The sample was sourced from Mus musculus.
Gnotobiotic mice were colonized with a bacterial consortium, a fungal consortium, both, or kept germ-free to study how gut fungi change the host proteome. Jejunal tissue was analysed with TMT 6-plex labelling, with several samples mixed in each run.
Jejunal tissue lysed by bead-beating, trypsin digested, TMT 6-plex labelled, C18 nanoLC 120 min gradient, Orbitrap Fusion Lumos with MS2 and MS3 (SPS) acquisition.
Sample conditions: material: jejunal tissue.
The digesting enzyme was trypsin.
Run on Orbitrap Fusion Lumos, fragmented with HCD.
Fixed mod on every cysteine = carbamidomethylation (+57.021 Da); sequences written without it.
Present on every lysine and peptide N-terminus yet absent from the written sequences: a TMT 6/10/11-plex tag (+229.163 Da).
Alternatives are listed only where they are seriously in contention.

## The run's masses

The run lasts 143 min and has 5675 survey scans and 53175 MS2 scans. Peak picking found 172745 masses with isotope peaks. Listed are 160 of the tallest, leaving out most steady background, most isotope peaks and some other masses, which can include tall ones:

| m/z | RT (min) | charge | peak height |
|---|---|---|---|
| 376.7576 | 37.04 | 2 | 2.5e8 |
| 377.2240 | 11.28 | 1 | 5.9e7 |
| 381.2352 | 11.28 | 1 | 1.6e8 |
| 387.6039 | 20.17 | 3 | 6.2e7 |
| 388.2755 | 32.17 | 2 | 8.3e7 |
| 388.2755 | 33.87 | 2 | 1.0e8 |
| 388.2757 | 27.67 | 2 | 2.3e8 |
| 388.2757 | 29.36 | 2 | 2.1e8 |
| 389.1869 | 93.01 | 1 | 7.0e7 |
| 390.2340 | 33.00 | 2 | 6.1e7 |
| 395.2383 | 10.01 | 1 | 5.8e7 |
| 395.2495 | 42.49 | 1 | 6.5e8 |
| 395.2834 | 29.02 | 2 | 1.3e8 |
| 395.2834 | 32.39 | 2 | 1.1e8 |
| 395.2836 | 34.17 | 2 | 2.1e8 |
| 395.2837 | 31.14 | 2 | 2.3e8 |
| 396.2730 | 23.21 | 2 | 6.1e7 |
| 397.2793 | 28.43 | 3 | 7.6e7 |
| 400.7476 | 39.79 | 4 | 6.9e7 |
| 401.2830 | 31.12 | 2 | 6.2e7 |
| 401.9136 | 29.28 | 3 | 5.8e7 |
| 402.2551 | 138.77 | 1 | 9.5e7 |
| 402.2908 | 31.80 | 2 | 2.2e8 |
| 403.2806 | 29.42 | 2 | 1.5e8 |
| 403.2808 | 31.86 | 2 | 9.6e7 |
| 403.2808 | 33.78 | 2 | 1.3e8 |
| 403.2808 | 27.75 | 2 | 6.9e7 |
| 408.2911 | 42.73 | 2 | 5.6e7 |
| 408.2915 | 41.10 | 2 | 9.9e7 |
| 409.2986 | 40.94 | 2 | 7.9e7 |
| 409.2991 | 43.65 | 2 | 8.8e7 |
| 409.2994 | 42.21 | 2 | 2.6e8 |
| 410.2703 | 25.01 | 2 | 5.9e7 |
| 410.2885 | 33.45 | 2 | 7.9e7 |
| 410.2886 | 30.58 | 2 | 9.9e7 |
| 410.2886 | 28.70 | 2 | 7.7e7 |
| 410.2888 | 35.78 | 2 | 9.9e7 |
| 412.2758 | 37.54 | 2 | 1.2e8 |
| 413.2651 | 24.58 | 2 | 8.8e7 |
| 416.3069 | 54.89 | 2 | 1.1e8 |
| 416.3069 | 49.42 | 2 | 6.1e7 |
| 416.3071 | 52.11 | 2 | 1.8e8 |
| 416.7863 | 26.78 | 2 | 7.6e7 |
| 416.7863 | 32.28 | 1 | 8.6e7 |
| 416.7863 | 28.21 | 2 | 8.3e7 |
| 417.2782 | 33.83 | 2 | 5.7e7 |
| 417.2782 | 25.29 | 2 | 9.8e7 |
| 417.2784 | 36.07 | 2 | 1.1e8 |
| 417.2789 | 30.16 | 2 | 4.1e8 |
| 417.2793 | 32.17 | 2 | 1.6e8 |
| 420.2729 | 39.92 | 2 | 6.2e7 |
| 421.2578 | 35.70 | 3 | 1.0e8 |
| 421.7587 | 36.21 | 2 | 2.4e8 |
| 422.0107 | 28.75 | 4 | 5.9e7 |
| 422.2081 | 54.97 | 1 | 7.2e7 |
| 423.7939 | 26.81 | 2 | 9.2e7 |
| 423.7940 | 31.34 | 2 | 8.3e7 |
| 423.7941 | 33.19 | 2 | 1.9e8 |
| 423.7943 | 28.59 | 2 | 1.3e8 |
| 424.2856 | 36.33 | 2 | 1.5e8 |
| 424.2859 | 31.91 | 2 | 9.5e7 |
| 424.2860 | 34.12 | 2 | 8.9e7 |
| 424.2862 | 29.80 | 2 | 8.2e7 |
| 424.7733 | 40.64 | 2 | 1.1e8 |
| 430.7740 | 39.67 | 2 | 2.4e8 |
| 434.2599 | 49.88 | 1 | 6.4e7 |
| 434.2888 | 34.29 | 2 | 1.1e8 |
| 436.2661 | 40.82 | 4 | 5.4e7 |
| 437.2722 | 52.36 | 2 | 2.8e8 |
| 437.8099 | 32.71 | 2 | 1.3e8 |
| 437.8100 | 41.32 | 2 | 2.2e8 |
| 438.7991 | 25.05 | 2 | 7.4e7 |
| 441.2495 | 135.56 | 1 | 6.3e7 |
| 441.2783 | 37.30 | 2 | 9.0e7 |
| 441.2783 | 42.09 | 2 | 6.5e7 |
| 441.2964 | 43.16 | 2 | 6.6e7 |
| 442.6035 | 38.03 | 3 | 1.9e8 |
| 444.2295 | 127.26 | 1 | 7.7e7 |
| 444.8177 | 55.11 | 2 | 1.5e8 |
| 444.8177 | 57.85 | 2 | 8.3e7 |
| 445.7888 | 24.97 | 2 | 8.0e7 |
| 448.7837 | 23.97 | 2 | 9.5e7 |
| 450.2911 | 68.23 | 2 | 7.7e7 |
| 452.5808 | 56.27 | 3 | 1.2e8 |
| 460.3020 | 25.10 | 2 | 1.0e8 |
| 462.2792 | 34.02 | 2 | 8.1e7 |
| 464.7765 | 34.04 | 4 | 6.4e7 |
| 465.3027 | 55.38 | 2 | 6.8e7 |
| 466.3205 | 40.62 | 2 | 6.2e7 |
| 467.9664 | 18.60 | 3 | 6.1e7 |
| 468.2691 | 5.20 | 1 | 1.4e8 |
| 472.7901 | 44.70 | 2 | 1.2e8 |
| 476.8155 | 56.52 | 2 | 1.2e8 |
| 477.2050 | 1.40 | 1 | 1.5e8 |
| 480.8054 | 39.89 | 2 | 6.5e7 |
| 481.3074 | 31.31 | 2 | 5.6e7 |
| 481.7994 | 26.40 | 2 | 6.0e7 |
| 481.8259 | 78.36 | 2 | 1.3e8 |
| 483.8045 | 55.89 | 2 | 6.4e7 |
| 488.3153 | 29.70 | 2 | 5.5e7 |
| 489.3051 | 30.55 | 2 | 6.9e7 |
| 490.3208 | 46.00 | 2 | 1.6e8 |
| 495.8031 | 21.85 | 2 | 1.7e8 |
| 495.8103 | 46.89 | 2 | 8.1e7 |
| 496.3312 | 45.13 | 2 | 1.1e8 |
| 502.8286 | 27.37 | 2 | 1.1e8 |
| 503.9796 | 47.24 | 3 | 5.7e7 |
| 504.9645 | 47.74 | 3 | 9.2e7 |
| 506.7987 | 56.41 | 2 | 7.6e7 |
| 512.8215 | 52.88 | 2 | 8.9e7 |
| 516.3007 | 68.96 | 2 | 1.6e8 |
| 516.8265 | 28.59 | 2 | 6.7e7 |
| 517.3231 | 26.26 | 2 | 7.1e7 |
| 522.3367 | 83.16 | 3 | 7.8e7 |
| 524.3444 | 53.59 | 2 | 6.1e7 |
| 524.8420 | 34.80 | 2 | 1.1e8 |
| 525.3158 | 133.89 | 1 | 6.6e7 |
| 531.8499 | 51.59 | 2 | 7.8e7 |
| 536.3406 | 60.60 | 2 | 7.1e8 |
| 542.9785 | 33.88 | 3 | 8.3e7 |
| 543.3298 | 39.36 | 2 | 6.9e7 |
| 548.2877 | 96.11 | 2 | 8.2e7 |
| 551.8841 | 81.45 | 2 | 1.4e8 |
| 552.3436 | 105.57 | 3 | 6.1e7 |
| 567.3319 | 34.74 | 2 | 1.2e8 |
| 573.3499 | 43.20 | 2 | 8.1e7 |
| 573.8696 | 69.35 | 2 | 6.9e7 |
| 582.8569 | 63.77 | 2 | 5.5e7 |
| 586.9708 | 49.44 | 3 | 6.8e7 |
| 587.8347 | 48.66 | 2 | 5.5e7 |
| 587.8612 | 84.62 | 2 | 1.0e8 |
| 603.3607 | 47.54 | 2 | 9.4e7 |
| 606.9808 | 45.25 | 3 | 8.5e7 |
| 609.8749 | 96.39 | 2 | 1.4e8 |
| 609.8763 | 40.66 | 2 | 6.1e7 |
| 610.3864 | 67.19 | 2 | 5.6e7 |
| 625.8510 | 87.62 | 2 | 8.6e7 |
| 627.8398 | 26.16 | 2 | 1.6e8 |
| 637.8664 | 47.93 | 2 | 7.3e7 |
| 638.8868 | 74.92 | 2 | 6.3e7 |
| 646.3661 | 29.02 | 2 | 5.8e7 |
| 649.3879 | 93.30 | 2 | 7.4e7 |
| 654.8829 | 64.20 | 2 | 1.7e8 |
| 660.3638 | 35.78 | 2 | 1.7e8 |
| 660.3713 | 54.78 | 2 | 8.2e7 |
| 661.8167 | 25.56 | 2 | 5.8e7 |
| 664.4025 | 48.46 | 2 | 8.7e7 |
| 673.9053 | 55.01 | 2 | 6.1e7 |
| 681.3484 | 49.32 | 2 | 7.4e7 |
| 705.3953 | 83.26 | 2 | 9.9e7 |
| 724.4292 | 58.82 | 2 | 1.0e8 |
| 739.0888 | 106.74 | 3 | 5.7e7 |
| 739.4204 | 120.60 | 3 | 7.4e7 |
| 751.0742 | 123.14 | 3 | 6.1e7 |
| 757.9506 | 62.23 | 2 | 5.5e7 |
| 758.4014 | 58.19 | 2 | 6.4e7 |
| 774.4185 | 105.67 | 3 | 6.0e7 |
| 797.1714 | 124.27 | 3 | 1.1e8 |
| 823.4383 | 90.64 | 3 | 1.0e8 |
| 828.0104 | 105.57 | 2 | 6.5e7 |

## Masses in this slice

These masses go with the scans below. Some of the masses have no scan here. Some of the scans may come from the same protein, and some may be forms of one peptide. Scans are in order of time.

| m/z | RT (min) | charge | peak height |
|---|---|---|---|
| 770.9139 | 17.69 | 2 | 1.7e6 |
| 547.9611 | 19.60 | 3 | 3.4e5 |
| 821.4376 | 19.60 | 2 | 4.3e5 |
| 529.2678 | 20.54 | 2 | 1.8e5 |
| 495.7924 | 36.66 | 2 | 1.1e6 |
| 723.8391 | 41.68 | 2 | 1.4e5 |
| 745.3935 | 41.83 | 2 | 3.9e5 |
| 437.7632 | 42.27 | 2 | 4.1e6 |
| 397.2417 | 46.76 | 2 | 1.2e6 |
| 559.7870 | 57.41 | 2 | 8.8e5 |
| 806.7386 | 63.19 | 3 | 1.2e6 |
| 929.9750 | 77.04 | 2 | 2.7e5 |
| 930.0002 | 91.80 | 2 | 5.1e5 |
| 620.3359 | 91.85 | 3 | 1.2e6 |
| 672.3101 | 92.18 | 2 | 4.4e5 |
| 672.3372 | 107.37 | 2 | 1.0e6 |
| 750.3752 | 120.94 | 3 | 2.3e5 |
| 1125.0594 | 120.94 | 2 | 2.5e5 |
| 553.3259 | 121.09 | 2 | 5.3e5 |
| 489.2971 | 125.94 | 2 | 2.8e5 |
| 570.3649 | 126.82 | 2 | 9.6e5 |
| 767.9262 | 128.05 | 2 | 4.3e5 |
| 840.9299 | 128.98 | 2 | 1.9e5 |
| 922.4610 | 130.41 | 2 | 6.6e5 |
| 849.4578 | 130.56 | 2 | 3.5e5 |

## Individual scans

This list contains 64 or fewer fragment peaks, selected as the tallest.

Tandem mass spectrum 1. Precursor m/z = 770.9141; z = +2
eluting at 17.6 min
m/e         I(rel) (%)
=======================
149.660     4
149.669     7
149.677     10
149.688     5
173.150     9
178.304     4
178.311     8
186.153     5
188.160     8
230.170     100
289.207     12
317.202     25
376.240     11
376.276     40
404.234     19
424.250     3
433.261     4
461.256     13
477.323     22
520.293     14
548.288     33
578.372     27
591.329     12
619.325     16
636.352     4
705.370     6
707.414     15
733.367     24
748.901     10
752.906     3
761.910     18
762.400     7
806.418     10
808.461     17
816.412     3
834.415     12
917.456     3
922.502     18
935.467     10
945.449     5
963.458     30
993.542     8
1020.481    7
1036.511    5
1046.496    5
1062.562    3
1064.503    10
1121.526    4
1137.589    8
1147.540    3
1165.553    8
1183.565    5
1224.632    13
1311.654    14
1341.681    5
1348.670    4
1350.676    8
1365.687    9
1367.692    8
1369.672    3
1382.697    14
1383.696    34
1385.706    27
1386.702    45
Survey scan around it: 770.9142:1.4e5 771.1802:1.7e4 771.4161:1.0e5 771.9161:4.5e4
Leading candidate: SSGSANTETTK
Posterior probability: 0.99
Alternatives: nothing close
Explained peaks: 230.17: intact tag, 289.21: a1, 317.20: b1, 376.24: a2, 376.28: y1, 404.23: b2, 433.26: a3, 461.26: b3, 477.32: y2, 520.29: a4, 548.29: b4, 578.37: y3, 591.33: a5, 619.33: b5, 705.37: a6, 707.41: y4, 733.37: b6, 761.91: precursor-H2O++, 762.40: precursor-NH3++, 806.42: a7, 808.46: y5, 816.41: b7-H2O, 834.42: b7, 922.50: y6, 935.47: a8, 945.45: b8-H2O, 963.46: b8, 993.54: y7, 1036.51: a9, 1046.50: b9-H2O, 1062.56: y8-H2O, 1064.50: b9, 1137.59: y9, 1147.54: b10-H2O, 1165.55: b10, 1224.63: y10

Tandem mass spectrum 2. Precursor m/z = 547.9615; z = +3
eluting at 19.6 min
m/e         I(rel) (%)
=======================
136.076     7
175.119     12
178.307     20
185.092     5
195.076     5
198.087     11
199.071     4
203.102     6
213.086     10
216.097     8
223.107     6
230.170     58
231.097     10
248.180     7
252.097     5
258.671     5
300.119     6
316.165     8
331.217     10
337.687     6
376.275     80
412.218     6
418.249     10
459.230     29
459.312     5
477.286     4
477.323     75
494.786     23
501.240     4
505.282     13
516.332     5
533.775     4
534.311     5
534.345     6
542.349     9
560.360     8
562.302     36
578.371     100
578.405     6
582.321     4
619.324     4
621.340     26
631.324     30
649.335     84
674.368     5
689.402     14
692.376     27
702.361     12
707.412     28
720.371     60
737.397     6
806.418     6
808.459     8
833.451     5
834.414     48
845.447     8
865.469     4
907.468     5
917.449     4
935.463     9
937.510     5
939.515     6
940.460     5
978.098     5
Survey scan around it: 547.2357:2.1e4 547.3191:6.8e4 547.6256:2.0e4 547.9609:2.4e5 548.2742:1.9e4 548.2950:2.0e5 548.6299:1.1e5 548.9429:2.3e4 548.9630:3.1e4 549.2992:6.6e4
Relative to scan 1, the neutral mass is about 101.05 Da heavier. The peaks in common include scan 1's y1, y2, y3, y4 and y5. Shifted by that mass: scan 1's b1 to 418.25 (b2 here), b2 to 505.28 (b3 here), b3 to 562.30 (b4 here), b4 to 649.34 (b5 here), b5 to 720.37 (b6 here).
Leading candidate: TSSGSANTETTK
Posterior probability: 0.99
Alternatives: nothing close
Explained peaks: 185.09: int TT-H2O, 198.09: int NT-H2O, 203.10: int TT, 213.09: int TE-H2O, 216.10: int NT, 230.17: intact tag, 231.10: int TE, 331.22: b1, 376.28: y1, 418.25: b2, 459.31: y2-H2O, 477.29: a3, 477.32: y2, 505.28: b3, 534.31: a4, 560.36: y3-H2O, 562.30: b4, 578.37: y3, 621.34: a5, 631.32: b5-H2O, 649.34: b5, 689.40: y4-H2O, 692.38: a6, 702.36: b6-H2O, 707.41: y4, 720.37: b6, 806.42: a7, 808.46: y5, 834.41: b7, 907.47: a8, 917.45: b8-H2O, 935.46: b8

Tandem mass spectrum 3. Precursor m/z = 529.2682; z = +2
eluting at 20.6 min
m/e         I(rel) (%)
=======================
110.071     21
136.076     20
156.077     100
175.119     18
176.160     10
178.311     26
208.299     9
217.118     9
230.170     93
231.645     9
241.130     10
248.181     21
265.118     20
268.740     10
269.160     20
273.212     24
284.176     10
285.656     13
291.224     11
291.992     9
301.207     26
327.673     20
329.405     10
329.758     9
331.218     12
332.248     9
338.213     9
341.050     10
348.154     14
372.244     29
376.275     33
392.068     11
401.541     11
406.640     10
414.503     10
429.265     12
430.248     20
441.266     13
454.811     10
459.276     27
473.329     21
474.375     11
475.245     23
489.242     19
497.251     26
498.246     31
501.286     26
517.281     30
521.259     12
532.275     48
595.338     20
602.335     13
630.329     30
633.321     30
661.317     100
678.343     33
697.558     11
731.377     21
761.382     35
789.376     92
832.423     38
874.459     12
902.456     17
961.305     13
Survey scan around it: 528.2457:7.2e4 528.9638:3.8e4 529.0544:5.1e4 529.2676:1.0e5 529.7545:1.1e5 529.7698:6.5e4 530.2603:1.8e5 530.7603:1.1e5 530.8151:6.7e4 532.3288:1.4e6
Leading candidate: AACEQLH
Posterior probability: 0.98
Alternatives: nothing close
Explained peaks: 110.07: H immonium, 156.08: y1, 230.17: intact tag, 269.16: y2, 273.21: a1, 301.21: b1, 372.24: b2, 532.28: b3, 633.32: a4, 661.32: b4, 761.38: a5, 789.38: b5, 874.46: a6, 902.46: b6

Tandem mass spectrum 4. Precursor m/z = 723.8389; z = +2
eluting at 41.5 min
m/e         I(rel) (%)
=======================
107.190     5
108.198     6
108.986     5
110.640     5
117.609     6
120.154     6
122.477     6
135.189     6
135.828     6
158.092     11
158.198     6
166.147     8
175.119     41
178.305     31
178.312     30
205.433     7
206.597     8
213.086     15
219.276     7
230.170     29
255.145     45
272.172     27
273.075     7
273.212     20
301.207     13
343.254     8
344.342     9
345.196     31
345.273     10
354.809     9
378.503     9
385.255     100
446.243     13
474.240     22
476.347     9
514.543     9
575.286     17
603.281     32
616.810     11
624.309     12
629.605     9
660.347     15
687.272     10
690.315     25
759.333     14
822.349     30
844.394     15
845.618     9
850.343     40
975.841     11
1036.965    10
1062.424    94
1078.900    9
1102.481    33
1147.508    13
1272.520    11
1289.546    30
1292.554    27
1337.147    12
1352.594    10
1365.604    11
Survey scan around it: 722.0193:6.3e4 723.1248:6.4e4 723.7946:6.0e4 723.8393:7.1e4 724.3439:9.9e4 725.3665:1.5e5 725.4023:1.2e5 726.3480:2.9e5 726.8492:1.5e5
Leading candidate: DEESCPDLPR
Posterior probability: 0.99
Alternatives: nothing close
Explained peaks: 158.09: y1-NH3, 175.12: y1, 213.09: int PD, 230.17: intact tag, 255.15: y2-NH3, 272.17: y2, 345.20: b1, 385.26: y3, 446.24: a2, 474.24: b2, 575.29: a3, 603.28: b3, 690.32: b4, 822.35: a5, 844.39: y7, 850.34: b5, 1062.42: b7, 1102.48: y9

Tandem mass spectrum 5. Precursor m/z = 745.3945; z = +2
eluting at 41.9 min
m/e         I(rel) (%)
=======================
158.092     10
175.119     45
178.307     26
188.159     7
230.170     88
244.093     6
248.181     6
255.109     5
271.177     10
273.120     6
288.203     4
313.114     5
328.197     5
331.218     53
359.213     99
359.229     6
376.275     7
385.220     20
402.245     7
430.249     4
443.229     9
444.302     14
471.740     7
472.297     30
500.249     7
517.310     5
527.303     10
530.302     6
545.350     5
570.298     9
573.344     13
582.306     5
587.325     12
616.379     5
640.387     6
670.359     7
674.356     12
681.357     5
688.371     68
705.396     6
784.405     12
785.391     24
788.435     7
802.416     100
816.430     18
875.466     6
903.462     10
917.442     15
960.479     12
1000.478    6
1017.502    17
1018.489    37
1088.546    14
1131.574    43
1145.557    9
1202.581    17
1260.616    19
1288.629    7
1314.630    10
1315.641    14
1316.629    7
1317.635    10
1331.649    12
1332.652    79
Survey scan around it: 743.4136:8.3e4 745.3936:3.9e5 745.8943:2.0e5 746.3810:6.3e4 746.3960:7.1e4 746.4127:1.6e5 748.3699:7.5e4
Leading candidate: EITDQSGGAGGLR
Posterior probability: 0.99
Alternatives: nothing close
Explained peaks: 158.09: y1-NH3, 175.12: y1, 230.17: intact tag, 244.09: int DQ, 255.11: int QSG-H2O, 271.18: y2-NH3, 273.12: int QSG, 288.20: y2, 328.20: y3-NH3, 331.22: a1, 359.21: b1, 385.22: y4-NH3, 402.25: y4, 444.30: a2, 472.30: b2, 530.30: y6, 545.35: a3, 570.30: y7-NH3, 573.34: b3, 587.33: y7, 670.36: b4-H2O, 674.36: y8, 688.37: b4, 784.41: y9-H2O, 785.39: y9-NH3, 788.44: a5, 802.42: y9, 816.43: b5, 875.47: a6, 903.46: b6, 917.44: y10, 960.48: b7, 1000.48: b8-NH3, 1017.50: b8, 1018.49: y11, 1088.55: b9, 1131.57: y12, 1145.56: b10, 1202.58: b11

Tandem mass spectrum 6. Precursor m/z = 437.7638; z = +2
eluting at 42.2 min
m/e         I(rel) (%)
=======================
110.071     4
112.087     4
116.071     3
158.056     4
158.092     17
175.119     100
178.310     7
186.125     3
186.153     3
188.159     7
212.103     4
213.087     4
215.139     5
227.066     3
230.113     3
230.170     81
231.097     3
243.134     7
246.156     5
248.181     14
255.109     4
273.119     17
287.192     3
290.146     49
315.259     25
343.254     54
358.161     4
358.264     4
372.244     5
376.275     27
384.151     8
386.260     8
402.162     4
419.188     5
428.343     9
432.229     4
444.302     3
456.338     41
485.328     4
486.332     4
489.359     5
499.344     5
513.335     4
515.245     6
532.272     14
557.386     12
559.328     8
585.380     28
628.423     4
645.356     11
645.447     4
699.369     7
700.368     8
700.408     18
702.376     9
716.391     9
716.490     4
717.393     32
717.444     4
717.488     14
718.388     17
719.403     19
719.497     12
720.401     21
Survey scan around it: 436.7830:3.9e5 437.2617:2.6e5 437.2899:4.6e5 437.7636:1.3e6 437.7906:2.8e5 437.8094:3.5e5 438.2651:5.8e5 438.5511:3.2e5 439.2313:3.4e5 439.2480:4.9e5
Leading candidate: unassigned

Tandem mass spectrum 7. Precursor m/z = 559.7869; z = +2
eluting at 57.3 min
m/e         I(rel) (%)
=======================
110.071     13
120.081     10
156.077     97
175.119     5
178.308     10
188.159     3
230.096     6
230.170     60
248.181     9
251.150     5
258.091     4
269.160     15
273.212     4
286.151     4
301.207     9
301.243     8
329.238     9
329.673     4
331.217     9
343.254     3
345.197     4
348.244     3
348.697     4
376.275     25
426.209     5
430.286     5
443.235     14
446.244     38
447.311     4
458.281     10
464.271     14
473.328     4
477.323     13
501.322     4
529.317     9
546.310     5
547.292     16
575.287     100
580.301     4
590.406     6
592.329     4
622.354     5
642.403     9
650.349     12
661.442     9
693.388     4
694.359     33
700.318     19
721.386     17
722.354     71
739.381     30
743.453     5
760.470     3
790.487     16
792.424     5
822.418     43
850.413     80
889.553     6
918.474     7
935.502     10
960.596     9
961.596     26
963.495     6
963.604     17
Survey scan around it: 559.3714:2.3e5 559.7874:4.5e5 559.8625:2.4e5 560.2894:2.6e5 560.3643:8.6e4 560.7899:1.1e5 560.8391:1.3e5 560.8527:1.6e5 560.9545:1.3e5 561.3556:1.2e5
Leading candidate: TDEFQLH
Posterior probability: 0.98
Alternatives: nothing close
Explained peaks: 110.07: H immonium, 120.08: F immonium, 156.08: y1, 230.17: intact tag, 251.15: y2-H2O, 269.16: y2, 331.22: b1, 446.24: b2, 547.29: a3, 575.29: b3, 694.36: a4, 722.35: b4, 822.42: a5, 850.41: b5, 935.50: a6, 963.50: b6

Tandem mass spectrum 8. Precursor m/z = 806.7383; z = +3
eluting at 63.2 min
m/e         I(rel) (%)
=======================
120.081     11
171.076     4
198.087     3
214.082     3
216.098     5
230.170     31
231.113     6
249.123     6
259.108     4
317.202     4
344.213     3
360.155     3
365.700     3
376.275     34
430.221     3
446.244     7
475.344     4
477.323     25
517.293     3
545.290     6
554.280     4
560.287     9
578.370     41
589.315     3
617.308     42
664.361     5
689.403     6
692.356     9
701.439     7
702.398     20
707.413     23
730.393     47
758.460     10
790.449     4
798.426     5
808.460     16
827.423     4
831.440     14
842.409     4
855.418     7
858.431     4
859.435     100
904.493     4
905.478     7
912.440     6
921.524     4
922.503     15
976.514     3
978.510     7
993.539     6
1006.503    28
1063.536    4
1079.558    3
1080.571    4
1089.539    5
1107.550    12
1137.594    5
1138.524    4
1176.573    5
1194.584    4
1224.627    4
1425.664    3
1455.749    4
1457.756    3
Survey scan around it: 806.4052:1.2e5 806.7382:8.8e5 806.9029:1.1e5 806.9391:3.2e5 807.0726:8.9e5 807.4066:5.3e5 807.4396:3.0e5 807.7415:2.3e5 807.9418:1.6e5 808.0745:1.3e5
Relative to scan 2, the neutral mass is about 776.33 Da heavier. The peaks in common include scan 2's y1, y2, y3, y4 and y5. Moved by the same mass: that scan's b1 to 1107.55 (b8 here), b2 to 1194.58 (b9 here), b5 to 1425.66 (b12 here).
Leading candidate: SENGLEFTSSGSANTETTK
Posterior probability: 0.99
Alternatives: nothing close
Explained peaks: 120.08: F immonium, 198.09: int NT-H2O, 216.10: int NT, 230.17: intact tag, 231.11: int FT-H2O, 249.12: int FT, 317.20: b1, 376.28: y1, 446.24: b2, 477.32: y2, 560.29: b3, 578.37: y3, 589.32: a4, 617.31: b4, 689.40: y4-H2O, 702.40: a5, 707.41: y4, 730.39: b5, 790.45: y5-H2O, 808.46: y5, 831.44: a6, 842.41: b6-NH3, 859.44: b6, 904.49: y6-H2O, 905.48: y6-NH3, 922.50: y6, 976.51: y7-NH3, 978.51: a7, 993.54: y7, 1006.50: b7, 1063.54: y8-NH3, 1079.56: a8, 1080.57: y8, 1089.54: b8-H2O, 1107.55: b8, 1137.59: y9, 1176.57: b9-H2O, 1194.58: b9, 1224.63: y10, 1425.66: b12

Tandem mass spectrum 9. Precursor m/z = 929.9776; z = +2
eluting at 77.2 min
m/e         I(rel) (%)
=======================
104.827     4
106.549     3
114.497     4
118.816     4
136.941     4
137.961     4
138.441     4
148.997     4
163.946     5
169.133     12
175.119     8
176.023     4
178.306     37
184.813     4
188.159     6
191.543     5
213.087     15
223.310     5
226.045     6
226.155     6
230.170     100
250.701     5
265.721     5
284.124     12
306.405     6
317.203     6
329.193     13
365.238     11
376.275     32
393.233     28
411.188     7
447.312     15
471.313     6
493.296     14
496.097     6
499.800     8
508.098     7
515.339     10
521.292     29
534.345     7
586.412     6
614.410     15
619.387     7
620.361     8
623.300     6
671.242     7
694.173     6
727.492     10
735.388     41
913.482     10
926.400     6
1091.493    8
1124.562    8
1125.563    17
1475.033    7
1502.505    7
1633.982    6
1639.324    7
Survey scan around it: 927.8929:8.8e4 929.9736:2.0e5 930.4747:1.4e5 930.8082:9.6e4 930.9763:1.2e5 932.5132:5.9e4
Leading candidate: YQVDPDACFSAK
Posterior probability: 0.70
Alternatives: nothing close
Explained peaks: 230.17: intact tag, 284.12: int PDA, 365.24: a1, 376.28: y1, 393.23: b1, 447.31: y2, 493.30: a2, 521.29: b2, 534.35: y3, 620.36: b3, 735.39: b4, 1124.56: y8

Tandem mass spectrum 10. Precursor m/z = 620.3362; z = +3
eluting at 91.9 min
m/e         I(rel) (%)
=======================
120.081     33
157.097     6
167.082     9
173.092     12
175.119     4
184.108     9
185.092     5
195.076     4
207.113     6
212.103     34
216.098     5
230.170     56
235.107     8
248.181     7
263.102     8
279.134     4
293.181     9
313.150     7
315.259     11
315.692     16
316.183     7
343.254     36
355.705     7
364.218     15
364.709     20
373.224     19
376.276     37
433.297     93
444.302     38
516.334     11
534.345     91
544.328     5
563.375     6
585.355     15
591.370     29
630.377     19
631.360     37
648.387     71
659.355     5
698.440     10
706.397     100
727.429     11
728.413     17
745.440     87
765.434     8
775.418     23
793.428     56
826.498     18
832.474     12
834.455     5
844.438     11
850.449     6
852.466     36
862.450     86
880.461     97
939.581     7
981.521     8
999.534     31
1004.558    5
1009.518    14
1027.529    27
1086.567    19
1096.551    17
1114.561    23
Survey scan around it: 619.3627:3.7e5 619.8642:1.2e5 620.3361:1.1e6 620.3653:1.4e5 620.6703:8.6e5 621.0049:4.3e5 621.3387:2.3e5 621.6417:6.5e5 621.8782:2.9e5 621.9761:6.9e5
Leading candidate: LTFDSSFSPNTGK
Posterior probability: 0.99
Alternatives: nothing close
Explained peaks: 120.08: F immonium, 157.10: int SP-CO, 167.08: int SP-H2O, 184.11: int PN-CO, 185.09: int SP, 207.11: int SF-CO, 212.10: int PN, 216.10: int NT, 230.17: intact tag, 235.11: int SF, 263.10: int FD, 313.15: int PNT, 315.26: a1, 315.69: y4-H2O++, 316.18: y4-NH3++, 343.25: b1, 364.22: y5-H2O++, 364.71: y5-NH3++, 373.22: y5++, 376.28: y1, 433.30: y2, 444.30: b2, 516.33: y3-H2O, 534.35: y3, 563.38: a3, 591.37: b3, 630.38: y4-H2O, 631.36: y4-NH3, 648.39: y4, 706.40: b4, 727.43: y5-H2O, 728.41: y5-NH3, 745.44: y5, 765.43: a5, 775.42: b5-H2O, 793.43: b5, 832.47: y6, 852.47: a6, 862.45: b6-H2O, 880.46: b6, 999.53: a7, 1009.52: b7-H2O, 1027.53: b7, 1086.57: a8, 1096.55: b8-H2O, 1114.56: b8

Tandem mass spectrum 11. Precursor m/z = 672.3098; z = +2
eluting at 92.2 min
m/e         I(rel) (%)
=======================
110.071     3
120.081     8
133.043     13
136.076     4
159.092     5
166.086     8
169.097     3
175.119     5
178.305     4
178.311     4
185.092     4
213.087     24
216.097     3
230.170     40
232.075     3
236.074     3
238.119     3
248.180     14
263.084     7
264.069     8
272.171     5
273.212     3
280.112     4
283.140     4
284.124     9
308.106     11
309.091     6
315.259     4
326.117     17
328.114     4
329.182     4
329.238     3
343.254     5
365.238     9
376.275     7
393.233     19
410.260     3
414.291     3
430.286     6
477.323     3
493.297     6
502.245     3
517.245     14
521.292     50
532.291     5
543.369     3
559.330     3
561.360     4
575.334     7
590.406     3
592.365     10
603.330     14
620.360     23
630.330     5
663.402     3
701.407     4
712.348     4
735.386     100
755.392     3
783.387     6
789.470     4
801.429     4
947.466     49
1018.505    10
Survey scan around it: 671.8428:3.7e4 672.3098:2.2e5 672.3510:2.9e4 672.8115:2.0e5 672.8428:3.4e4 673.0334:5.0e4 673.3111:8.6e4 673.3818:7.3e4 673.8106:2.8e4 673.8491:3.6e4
Leading candidate: YQVDPDACF
Posterior probability: 0.99
Alternatives: nothing close
Explained peaks: 120.08: F immonium, 133.04: C(cam) immonium, 136.08: Y immonium, 166.09: y1, 185.09: int DP-CO, 213.09: int DP, 230.17: intact tag, 232.08: int AC, 284.12: int PDA, 308.11: y2-H2O, 326.12: y2, 328.11: int DPD, 365.24: a1, 393.23: b1, 493.30: a2, 521.29: b2, 592.37: a3, 603.33: b3-NH3, 620.36: b3, 735.39: b4, 947.47: b6, 1018.51: b7

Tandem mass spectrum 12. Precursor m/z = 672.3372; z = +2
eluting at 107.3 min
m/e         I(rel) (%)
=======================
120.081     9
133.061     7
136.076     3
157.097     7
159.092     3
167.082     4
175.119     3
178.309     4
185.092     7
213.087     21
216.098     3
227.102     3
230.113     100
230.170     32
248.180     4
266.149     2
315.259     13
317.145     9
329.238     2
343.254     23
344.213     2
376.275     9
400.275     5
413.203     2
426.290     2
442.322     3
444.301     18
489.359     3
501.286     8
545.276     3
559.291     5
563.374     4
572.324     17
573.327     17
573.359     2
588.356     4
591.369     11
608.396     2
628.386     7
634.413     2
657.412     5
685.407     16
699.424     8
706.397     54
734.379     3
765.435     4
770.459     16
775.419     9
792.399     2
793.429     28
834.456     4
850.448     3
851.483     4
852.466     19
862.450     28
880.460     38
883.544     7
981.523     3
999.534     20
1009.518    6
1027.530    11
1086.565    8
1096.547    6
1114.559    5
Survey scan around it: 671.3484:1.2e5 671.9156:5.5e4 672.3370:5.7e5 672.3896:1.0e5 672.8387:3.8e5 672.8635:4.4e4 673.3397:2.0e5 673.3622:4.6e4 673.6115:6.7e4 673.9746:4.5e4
Compared with scan 10, the neutral mass is about 515.33 Da lighter. Shared peaks include scan 10's b1, b2, b3, b4, b5, b6, b7 and b8. Moved by the same mass: that scan's y4 to 133.06 (y1 here), y5 to 230.11 (y2 here), y6 to 317.15 (y3 here).
Leading candidate: LTFDSSFSPN
Posterior probability: 0.99
Alternatives: nothing close
Explained peaks: 120.08: F immonium, 133.06: y1, 157.10: int SP-CO, 167.08: int SP-H2O, 185.09: int SP, 213.09: y2-NH3, 230.11: y2, 230.17: intact tag, 315.26: a1, 317.15: y3, 343.25: b1, 426.29: b2-H2O, 444.30: b2, 563.37: a3, 573.36: b3-H2O, 591.37: b3, 706.40: b4, 765.44: a5, 775.42: b5-H2O, 793.43: b5, 852.47: a6, 862.45: b6-H2O, 880.46: b6, 999.53: a7, 1009.52: b7-H2O, 1027.53: b7, 1086.57: a8, 1096.55: b8-H2O, 1114.56: b8

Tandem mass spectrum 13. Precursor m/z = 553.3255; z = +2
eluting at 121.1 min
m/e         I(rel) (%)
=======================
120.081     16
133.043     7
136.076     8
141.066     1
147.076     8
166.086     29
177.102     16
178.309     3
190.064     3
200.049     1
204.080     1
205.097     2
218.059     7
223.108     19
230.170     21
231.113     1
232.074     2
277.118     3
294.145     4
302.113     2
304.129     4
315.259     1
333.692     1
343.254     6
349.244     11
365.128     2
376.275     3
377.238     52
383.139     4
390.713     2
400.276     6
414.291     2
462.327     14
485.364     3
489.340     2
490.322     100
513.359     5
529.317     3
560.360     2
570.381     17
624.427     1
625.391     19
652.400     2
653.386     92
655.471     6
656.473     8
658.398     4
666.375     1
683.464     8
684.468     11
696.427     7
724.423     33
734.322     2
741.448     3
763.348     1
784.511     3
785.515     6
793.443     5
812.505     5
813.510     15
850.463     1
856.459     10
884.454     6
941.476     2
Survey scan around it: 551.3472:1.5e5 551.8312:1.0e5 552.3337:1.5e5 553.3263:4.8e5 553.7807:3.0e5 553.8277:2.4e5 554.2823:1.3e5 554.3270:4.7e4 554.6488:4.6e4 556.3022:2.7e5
Leading candidate: LGLGLEFQ
Posterior probability: 0.90
Alternatives: nothing close
Explained peaks: 120.08: F immonium, 147.08: y1, 230.17: intact tag, 277.12: y2-NH3, 294.15: y2, 315.26: a1, 343.25: b1, 400.28: b2, 485.36: a3, 513.36: b3, 570.38: b4, 655.47: a5, 683.46: b5, 784.51: a6, 812.51: b6

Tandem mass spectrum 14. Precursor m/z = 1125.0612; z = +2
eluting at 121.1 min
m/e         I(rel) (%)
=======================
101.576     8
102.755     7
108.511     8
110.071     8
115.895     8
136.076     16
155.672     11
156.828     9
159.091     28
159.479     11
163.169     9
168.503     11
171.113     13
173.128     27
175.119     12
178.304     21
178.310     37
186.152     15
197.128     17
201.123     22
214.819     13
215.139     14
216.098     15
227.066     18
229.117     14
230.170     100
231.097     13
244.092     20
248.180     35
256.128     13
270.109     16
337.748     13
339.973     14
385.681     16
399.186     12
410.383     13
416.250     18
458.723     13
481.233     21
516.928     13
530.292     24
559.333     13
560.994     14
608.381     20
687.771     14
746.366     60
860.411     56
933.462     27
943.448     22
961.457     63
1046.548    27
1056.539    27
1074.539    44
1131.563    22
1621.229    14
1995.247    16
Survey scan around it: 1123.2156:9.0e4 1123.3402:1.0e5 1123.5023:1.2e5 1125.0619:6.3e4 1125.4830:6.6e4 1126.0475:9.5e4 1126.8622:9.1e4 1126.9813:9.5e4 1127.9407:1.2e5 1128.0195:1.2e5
Leading candidate: WNTDNTLGTEITVEDQLA
Posterior probability: 0.85
Alternatives: nothing close
Explained peaks: 159.09: W immonium, 230.17: intact tag, 416.25: b1, 530.29: b2, 746.37: b4, 860.41: b5, 933.46: a6, 943.45: b6-H2O, 961.46: b6, 1046.55: a7, 1056.54: b7-H2O, 1074.54: b7, 1131.56: b8

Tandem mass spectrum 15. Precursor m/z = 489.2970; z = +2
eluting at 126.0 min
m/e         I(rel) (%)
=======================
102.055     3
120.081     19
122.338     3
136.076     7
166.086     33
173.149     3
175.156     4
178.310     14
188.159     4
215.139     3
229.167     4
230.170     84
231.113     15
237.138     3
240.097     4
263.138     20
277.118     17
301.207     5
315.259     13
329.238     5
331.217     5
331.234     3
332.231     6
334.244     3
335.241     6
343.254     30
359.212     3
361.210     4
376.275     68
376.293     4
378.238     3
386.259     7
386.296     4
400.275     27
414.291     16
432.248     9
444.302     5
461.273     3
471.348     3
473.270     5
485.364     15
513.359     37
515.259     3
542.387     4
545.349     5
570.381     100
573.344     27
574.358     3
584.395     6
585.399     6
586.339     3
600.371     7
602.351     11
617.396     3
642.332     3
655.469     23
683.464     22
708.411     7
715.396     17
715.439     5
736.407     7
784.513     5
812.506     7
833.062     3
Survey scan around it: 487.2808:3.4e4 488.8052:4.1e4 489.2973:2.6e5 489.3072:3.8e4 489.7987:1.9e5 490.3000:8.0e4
Against scan 13, this peptide measures about 128.06 Da lighter. Recurring here: that scan's b1, b2, b3, b4, b5 and b6. Shifted by that mass: scan 13's y2 to 166.09 (y1 here).
Leading candidate: LGLGLEF
Posterior probability: 0.98
Alternatives: nothing close
Explained peaks: 102.06: E immonium, 120.08: F immonium, 166.09: y1, 230.17: intact tag, 277.12: y2-H2O, 315.26: a1, 343.25: b1, 400.28: b2, 485.36: a3, 513.36: b3, 542.39: a4, 570.38: b4, 655.47: a5, 683.46: b5, 784.51: a6, 812.51: b6

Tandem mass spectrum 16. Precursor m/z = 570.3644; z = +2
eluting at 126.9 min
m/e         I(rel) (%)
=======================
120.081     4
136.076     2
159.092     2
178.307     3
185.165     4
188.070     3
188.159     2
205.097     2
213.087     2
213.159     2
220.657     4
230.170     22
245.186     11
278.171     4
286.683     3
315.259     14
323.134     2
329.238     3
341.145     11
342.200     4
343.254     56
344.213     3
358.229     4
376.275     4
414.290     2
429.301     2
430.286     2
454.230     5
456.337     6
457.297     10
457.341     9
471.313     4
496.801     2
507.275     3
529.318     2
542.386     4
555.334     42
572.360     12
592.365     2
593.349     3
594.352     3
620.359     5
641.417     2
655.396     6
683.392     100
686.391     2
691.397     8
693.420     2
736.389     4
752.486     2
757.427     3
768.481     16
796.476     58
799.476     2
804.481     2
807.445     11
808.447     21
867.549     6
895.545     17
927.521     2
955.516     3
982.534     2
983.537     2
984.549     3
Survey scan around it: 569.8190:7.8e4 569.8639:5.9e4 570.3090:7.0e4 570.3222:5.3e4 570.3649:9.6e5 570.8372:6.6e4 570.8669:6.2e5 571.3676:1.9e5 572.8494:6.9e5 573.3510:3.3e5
Leading candidate: IPDQLVIL
Posterior probability: 0.95
Alternatives: nothing close
Explained peaks: 185.17: int LV-CO, 213.09: int PD, 213.16: int LV, 230.17: intact tag, 245.19: y2, 315.26: a1, 341.15: int PDQ, 343.25: b1, 454.23: int PDQL, 457.34: y4, 555.33: b3, 655.40: a4, 683.39: b4, 768.48: a5, 796.48: b5, 867.55: a6, 895.55: b6

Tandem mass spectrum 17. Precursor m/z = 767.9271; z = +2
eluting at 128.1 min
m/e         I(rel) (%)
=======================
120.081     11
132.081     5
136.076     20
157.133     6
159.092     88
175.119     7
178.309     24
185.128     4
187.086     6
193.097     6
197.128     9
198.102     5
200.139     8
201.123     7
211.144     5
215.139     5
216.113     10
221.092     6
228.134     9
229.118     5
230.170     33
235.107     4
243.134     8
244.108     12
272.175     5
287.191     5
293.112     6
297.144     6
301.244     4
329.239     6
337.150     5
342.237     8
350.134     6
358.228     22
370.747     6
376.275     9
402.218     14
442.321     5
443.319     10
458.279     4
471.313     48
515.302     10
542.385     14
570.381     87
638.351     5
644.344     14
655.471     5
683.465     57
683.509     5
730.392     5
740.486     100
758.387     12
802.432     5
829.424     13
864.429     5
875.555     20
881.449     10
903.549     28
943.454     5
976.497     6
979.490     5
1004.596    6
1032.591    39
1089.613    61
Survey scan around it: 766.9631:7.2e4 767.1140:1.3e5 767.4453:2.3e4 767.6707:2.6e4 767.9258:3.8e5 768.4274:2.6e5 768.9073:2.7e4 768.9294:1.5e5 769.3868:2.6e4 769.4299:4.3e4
Leading candidate: GALVLGYEGWLAG
Posterior probability: 0.99
Alternatives: nothing close
Explained peaks: 136.08: Y immonium, 157.13: int AL-CO, 159.09: W immonium, 185.13: int AL, 193.10: int GY-CO, 216.11: int GW-CO, 221.09: int GY, 230.17: intact tag, 244.11: int GW, 287.19: b1, 293.11: int YE, 350.13: int GYE, 358.23: b2, 443.32: a3, 471.31: b3, 542.39: a4, 570.38: b4, 655.47: a5, 683.47: b5, 740.49: b6, 875.56: a7, 903.55: b7, 1004.60: a8, 1032.59: b8, 1089.61: b9

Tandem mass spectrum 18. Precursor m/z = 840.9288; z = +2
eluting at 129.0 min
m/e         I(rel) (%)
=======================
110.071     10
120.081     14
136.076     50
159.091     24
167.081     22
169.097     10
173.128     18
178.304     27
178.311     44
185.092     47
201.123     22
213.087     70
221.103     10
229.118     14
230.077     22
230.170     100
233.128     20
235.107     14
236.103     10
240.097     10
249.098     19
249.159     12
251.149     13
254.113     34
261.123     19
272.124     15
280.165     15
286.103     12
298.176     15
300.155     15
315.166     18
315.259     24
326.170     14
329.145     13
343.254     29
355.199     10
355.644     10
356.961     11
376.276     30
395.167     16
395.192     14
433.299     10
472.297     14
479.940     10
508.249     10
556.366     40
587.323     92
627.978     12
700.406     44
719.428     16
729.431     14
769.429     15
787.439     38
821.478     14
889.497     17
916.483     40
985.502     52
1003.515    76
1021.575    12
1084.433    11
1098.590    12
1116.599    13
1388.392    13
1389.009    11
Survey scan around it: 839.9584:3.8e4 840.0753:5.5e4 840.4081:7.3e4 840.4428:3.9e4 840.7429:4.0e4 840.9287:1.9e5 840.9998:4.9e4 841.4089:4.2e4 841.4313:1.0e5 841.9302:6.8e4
Leading candidate: LEDLSESIVNDFA
Posterior probability: 0.99
Alternatives: nothing close
Explained peaks: 120.08: F immonium, 230.17: intact tag, 315.26: a1, 329.15: int VND, 343.25: b1, 472.30: b2, 587.32: b3, 700.41: b4, 769.43: b5-H2O, 787.44: b5, 916.48: b6, 985.50: b7-H2O, 1003.52: b7, 1098.59: b8-H2O, 1116.60: b8

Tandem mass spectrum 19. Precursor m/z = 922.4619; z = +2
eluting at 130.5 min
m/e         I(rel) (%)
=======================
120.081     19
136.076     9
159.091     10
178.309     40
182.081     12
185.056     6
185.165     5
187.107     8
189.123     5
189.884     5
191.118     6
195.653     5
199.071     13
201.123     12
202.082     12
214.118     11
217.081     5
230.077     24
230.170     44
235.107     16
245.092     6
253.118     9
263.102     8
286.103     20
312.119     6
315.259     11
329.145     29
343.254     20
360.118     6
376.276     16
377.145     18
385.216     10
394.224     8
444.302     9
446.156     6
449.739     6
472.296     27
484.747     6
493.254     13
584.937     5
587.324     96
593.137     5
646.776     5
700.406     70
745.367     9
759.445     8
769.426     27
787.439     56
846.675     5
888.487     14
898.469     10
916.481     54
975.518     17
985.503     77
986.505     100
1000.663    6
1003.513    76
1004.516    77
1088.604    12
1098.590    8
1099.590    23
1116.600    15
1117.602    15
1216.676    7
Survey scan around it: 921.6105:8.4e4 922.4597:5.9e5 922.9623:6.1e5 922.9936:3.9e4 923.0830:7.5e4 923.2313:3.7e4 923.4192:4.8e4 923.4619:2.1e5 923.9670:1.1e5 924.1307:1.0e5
Compared with scan 18, the neutral mass is about 163.07 Da heavier. Shared peaks include that scan's b1, b2, b3, b4, b5, b6, b7 and b8.
Leading candidate: LEDLSESIVNDFAY
Posterior probability: 0.99
Alternatives: nothing close
Explained peaks: 120.08: F immonium, 136.08: Y immonium, 182.08: y1, 199.07: int SE-H2O, 201.12: int LS, 202.08: int ND-CO, 214.12: int VN, 217.08: int SE, 230.08: int ND, 230.17: intact tag, 235.11: y2-H2O, 253.12: y2, 263.10: int DF, 315.26: a1, 329.15: int VND, 343.25: b1, 377.15: int NDF, 444.30: a2, 472.30: b2, 587.32: b3, 700.41: b4, 759.45: a5, 769.43: b5-H2O, 787.44: b5, 888.49: a6, 898.47: b6-H2O, 916.48: b6, 975.52: a7, 985.50: b7-H2O, 1003.51: b7, 1004.52: b7 isotope, 1088.60: a8, 1098.59: b8-H2O, 1116.60: b8, 1117.60: b8 isotope

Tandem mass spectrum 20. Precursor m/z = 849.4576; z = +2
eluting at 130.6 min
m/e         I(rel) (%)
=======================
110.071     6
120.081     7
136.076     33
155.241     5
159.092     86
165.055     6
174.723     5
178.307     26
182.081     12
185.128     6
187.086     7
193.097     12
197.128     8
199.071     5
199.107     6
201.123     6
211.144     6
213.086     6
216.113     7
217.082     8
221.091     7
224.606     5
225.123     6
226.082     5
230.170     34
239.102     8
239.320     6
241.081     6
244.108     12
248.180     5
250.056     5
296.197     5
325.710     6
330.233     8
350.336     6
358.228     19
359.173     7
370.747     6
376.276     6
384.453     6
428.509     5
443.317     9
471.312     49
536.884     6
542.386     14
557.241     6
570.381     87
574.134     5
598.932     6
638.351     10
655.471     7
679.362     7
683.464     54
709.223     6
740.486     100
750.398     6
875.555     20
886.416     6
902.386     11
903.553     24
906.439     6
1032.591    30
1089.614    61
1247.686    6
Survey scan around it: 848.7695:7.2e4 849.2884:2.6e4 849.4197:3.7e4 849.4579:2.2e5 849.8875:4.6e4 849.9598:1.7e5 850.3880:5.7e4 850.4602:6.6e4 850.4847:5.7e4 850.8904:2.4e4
Compared with scan 17, the neutral mass is about 163.06 Da heavier. The peaks in common include scan 17's b2, b3, b4, b5, b6, b7, b8 and b9.
Leading candidate: GALVLGYEGWLAGY
Posterior probability: 0.99
Alternatives: nothing close
Explained peaks: 136.08: Y immonium, 159.09: W immonium, 182.08: y1, 185.13: int AL, 216.11: int GW-CO, 221.09: y2-H2O, 230.17: intact tag, 239.10: y2, 244.11: int GW, 330.23: a2, 358.23: b2, 443.32: a3, 471.31: b3, 542.39: a4, 570.38: b4, 655.47: a5, 683.46: b5, 740.49: b6, 875.56: a7, 903.55: b7, 1032.59: b8, 1089.61: b9

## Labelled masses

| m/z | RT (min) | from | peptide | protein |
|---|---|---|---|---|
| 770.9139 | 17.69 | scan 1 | SSGSANTETTK | Vdac1 |
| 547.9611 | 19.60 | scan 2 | TSSGSANTETTK | Vdac1 |
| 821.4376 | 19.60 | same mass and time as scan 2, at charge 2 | TSSGSANTETTK | Vdac1 |
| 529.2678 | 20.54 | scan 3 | AACEQLH | Pura |
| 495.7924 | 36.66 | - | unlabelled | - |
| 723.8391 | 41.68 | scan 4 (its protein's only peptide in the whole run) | DEESCPDLPR | Col14a1 (rests on one peptide) |
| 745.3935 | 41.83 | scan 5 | EITDQSGGAGGLR | Tmed10 |
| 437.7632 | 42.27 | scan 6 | unlabelled | - |
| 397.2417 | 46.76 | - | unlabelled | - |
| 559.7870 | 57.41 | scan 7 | TDEFQLH | Vdac1 |
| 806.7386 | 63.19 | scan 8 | SENGLEFTSSGSANTETTK | Vdac1 |
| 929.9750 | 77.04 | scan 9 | YQVDPDACFSAK (uncertain) | Vdac1, if the peptide is right |
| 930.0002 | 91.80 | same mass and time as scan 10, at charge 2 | LTFDSSFSPNTGK | Vdac1 |
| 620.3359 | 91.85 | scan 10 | LTFDSSFSPNTGK | Vdac1 |
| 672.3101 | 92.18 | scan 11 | YQVDPDACF | Vdac1 |
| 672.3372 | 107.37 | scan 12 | LTFDSSFSPN | Vdac1 |
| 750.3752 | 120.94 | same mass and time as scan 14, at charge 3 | WNTDNTLGTEITVEDQLA | Vdac1 |
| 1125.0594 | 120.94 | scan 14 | WNTDNTLGTEITVEDQLA | Vdac1 |
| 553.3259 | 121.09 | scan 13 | LGLGLEFQ | Vdac1 |
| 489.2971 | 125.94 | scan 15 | LGLGLEF | Vdac1 |
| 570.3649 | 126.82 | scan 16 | IPDQLVIL | Tmed10 |
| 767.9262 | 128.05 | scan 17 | GALVLGYEGWLAG | Vdac1 |
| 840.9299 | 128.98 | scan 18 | LEDLSESIVNDFA | Tmed10 |
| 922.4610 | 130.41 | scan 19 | LEDLSESIVNDFAY | Tmed10 |
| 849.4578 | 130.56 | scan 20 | GALVLGYEGWLAGY | Vdac1 |

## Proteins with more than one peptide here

- Scans 1, 2, 7, 8, 10, 11, 12, 13, 14, 15, 17 and 20: 12 peptides of Non-selective voltage-gated ion channel VDAC1 (Vdac1, Q60932). These scans cover residues 48-66, 88-105, 110-122, 153-166, 188-194, 238-246 and 288-295 of its 296 residues. Scan 9 may belong here too.
- Scans 5, 16, 18 and 19: 4 peptides of Transmembrane emp24 domain-containing protein 10 (Tmed10, Q9D1D4). These scans cover residues 59-71, 117-124 and 154-167 of its 219 residues.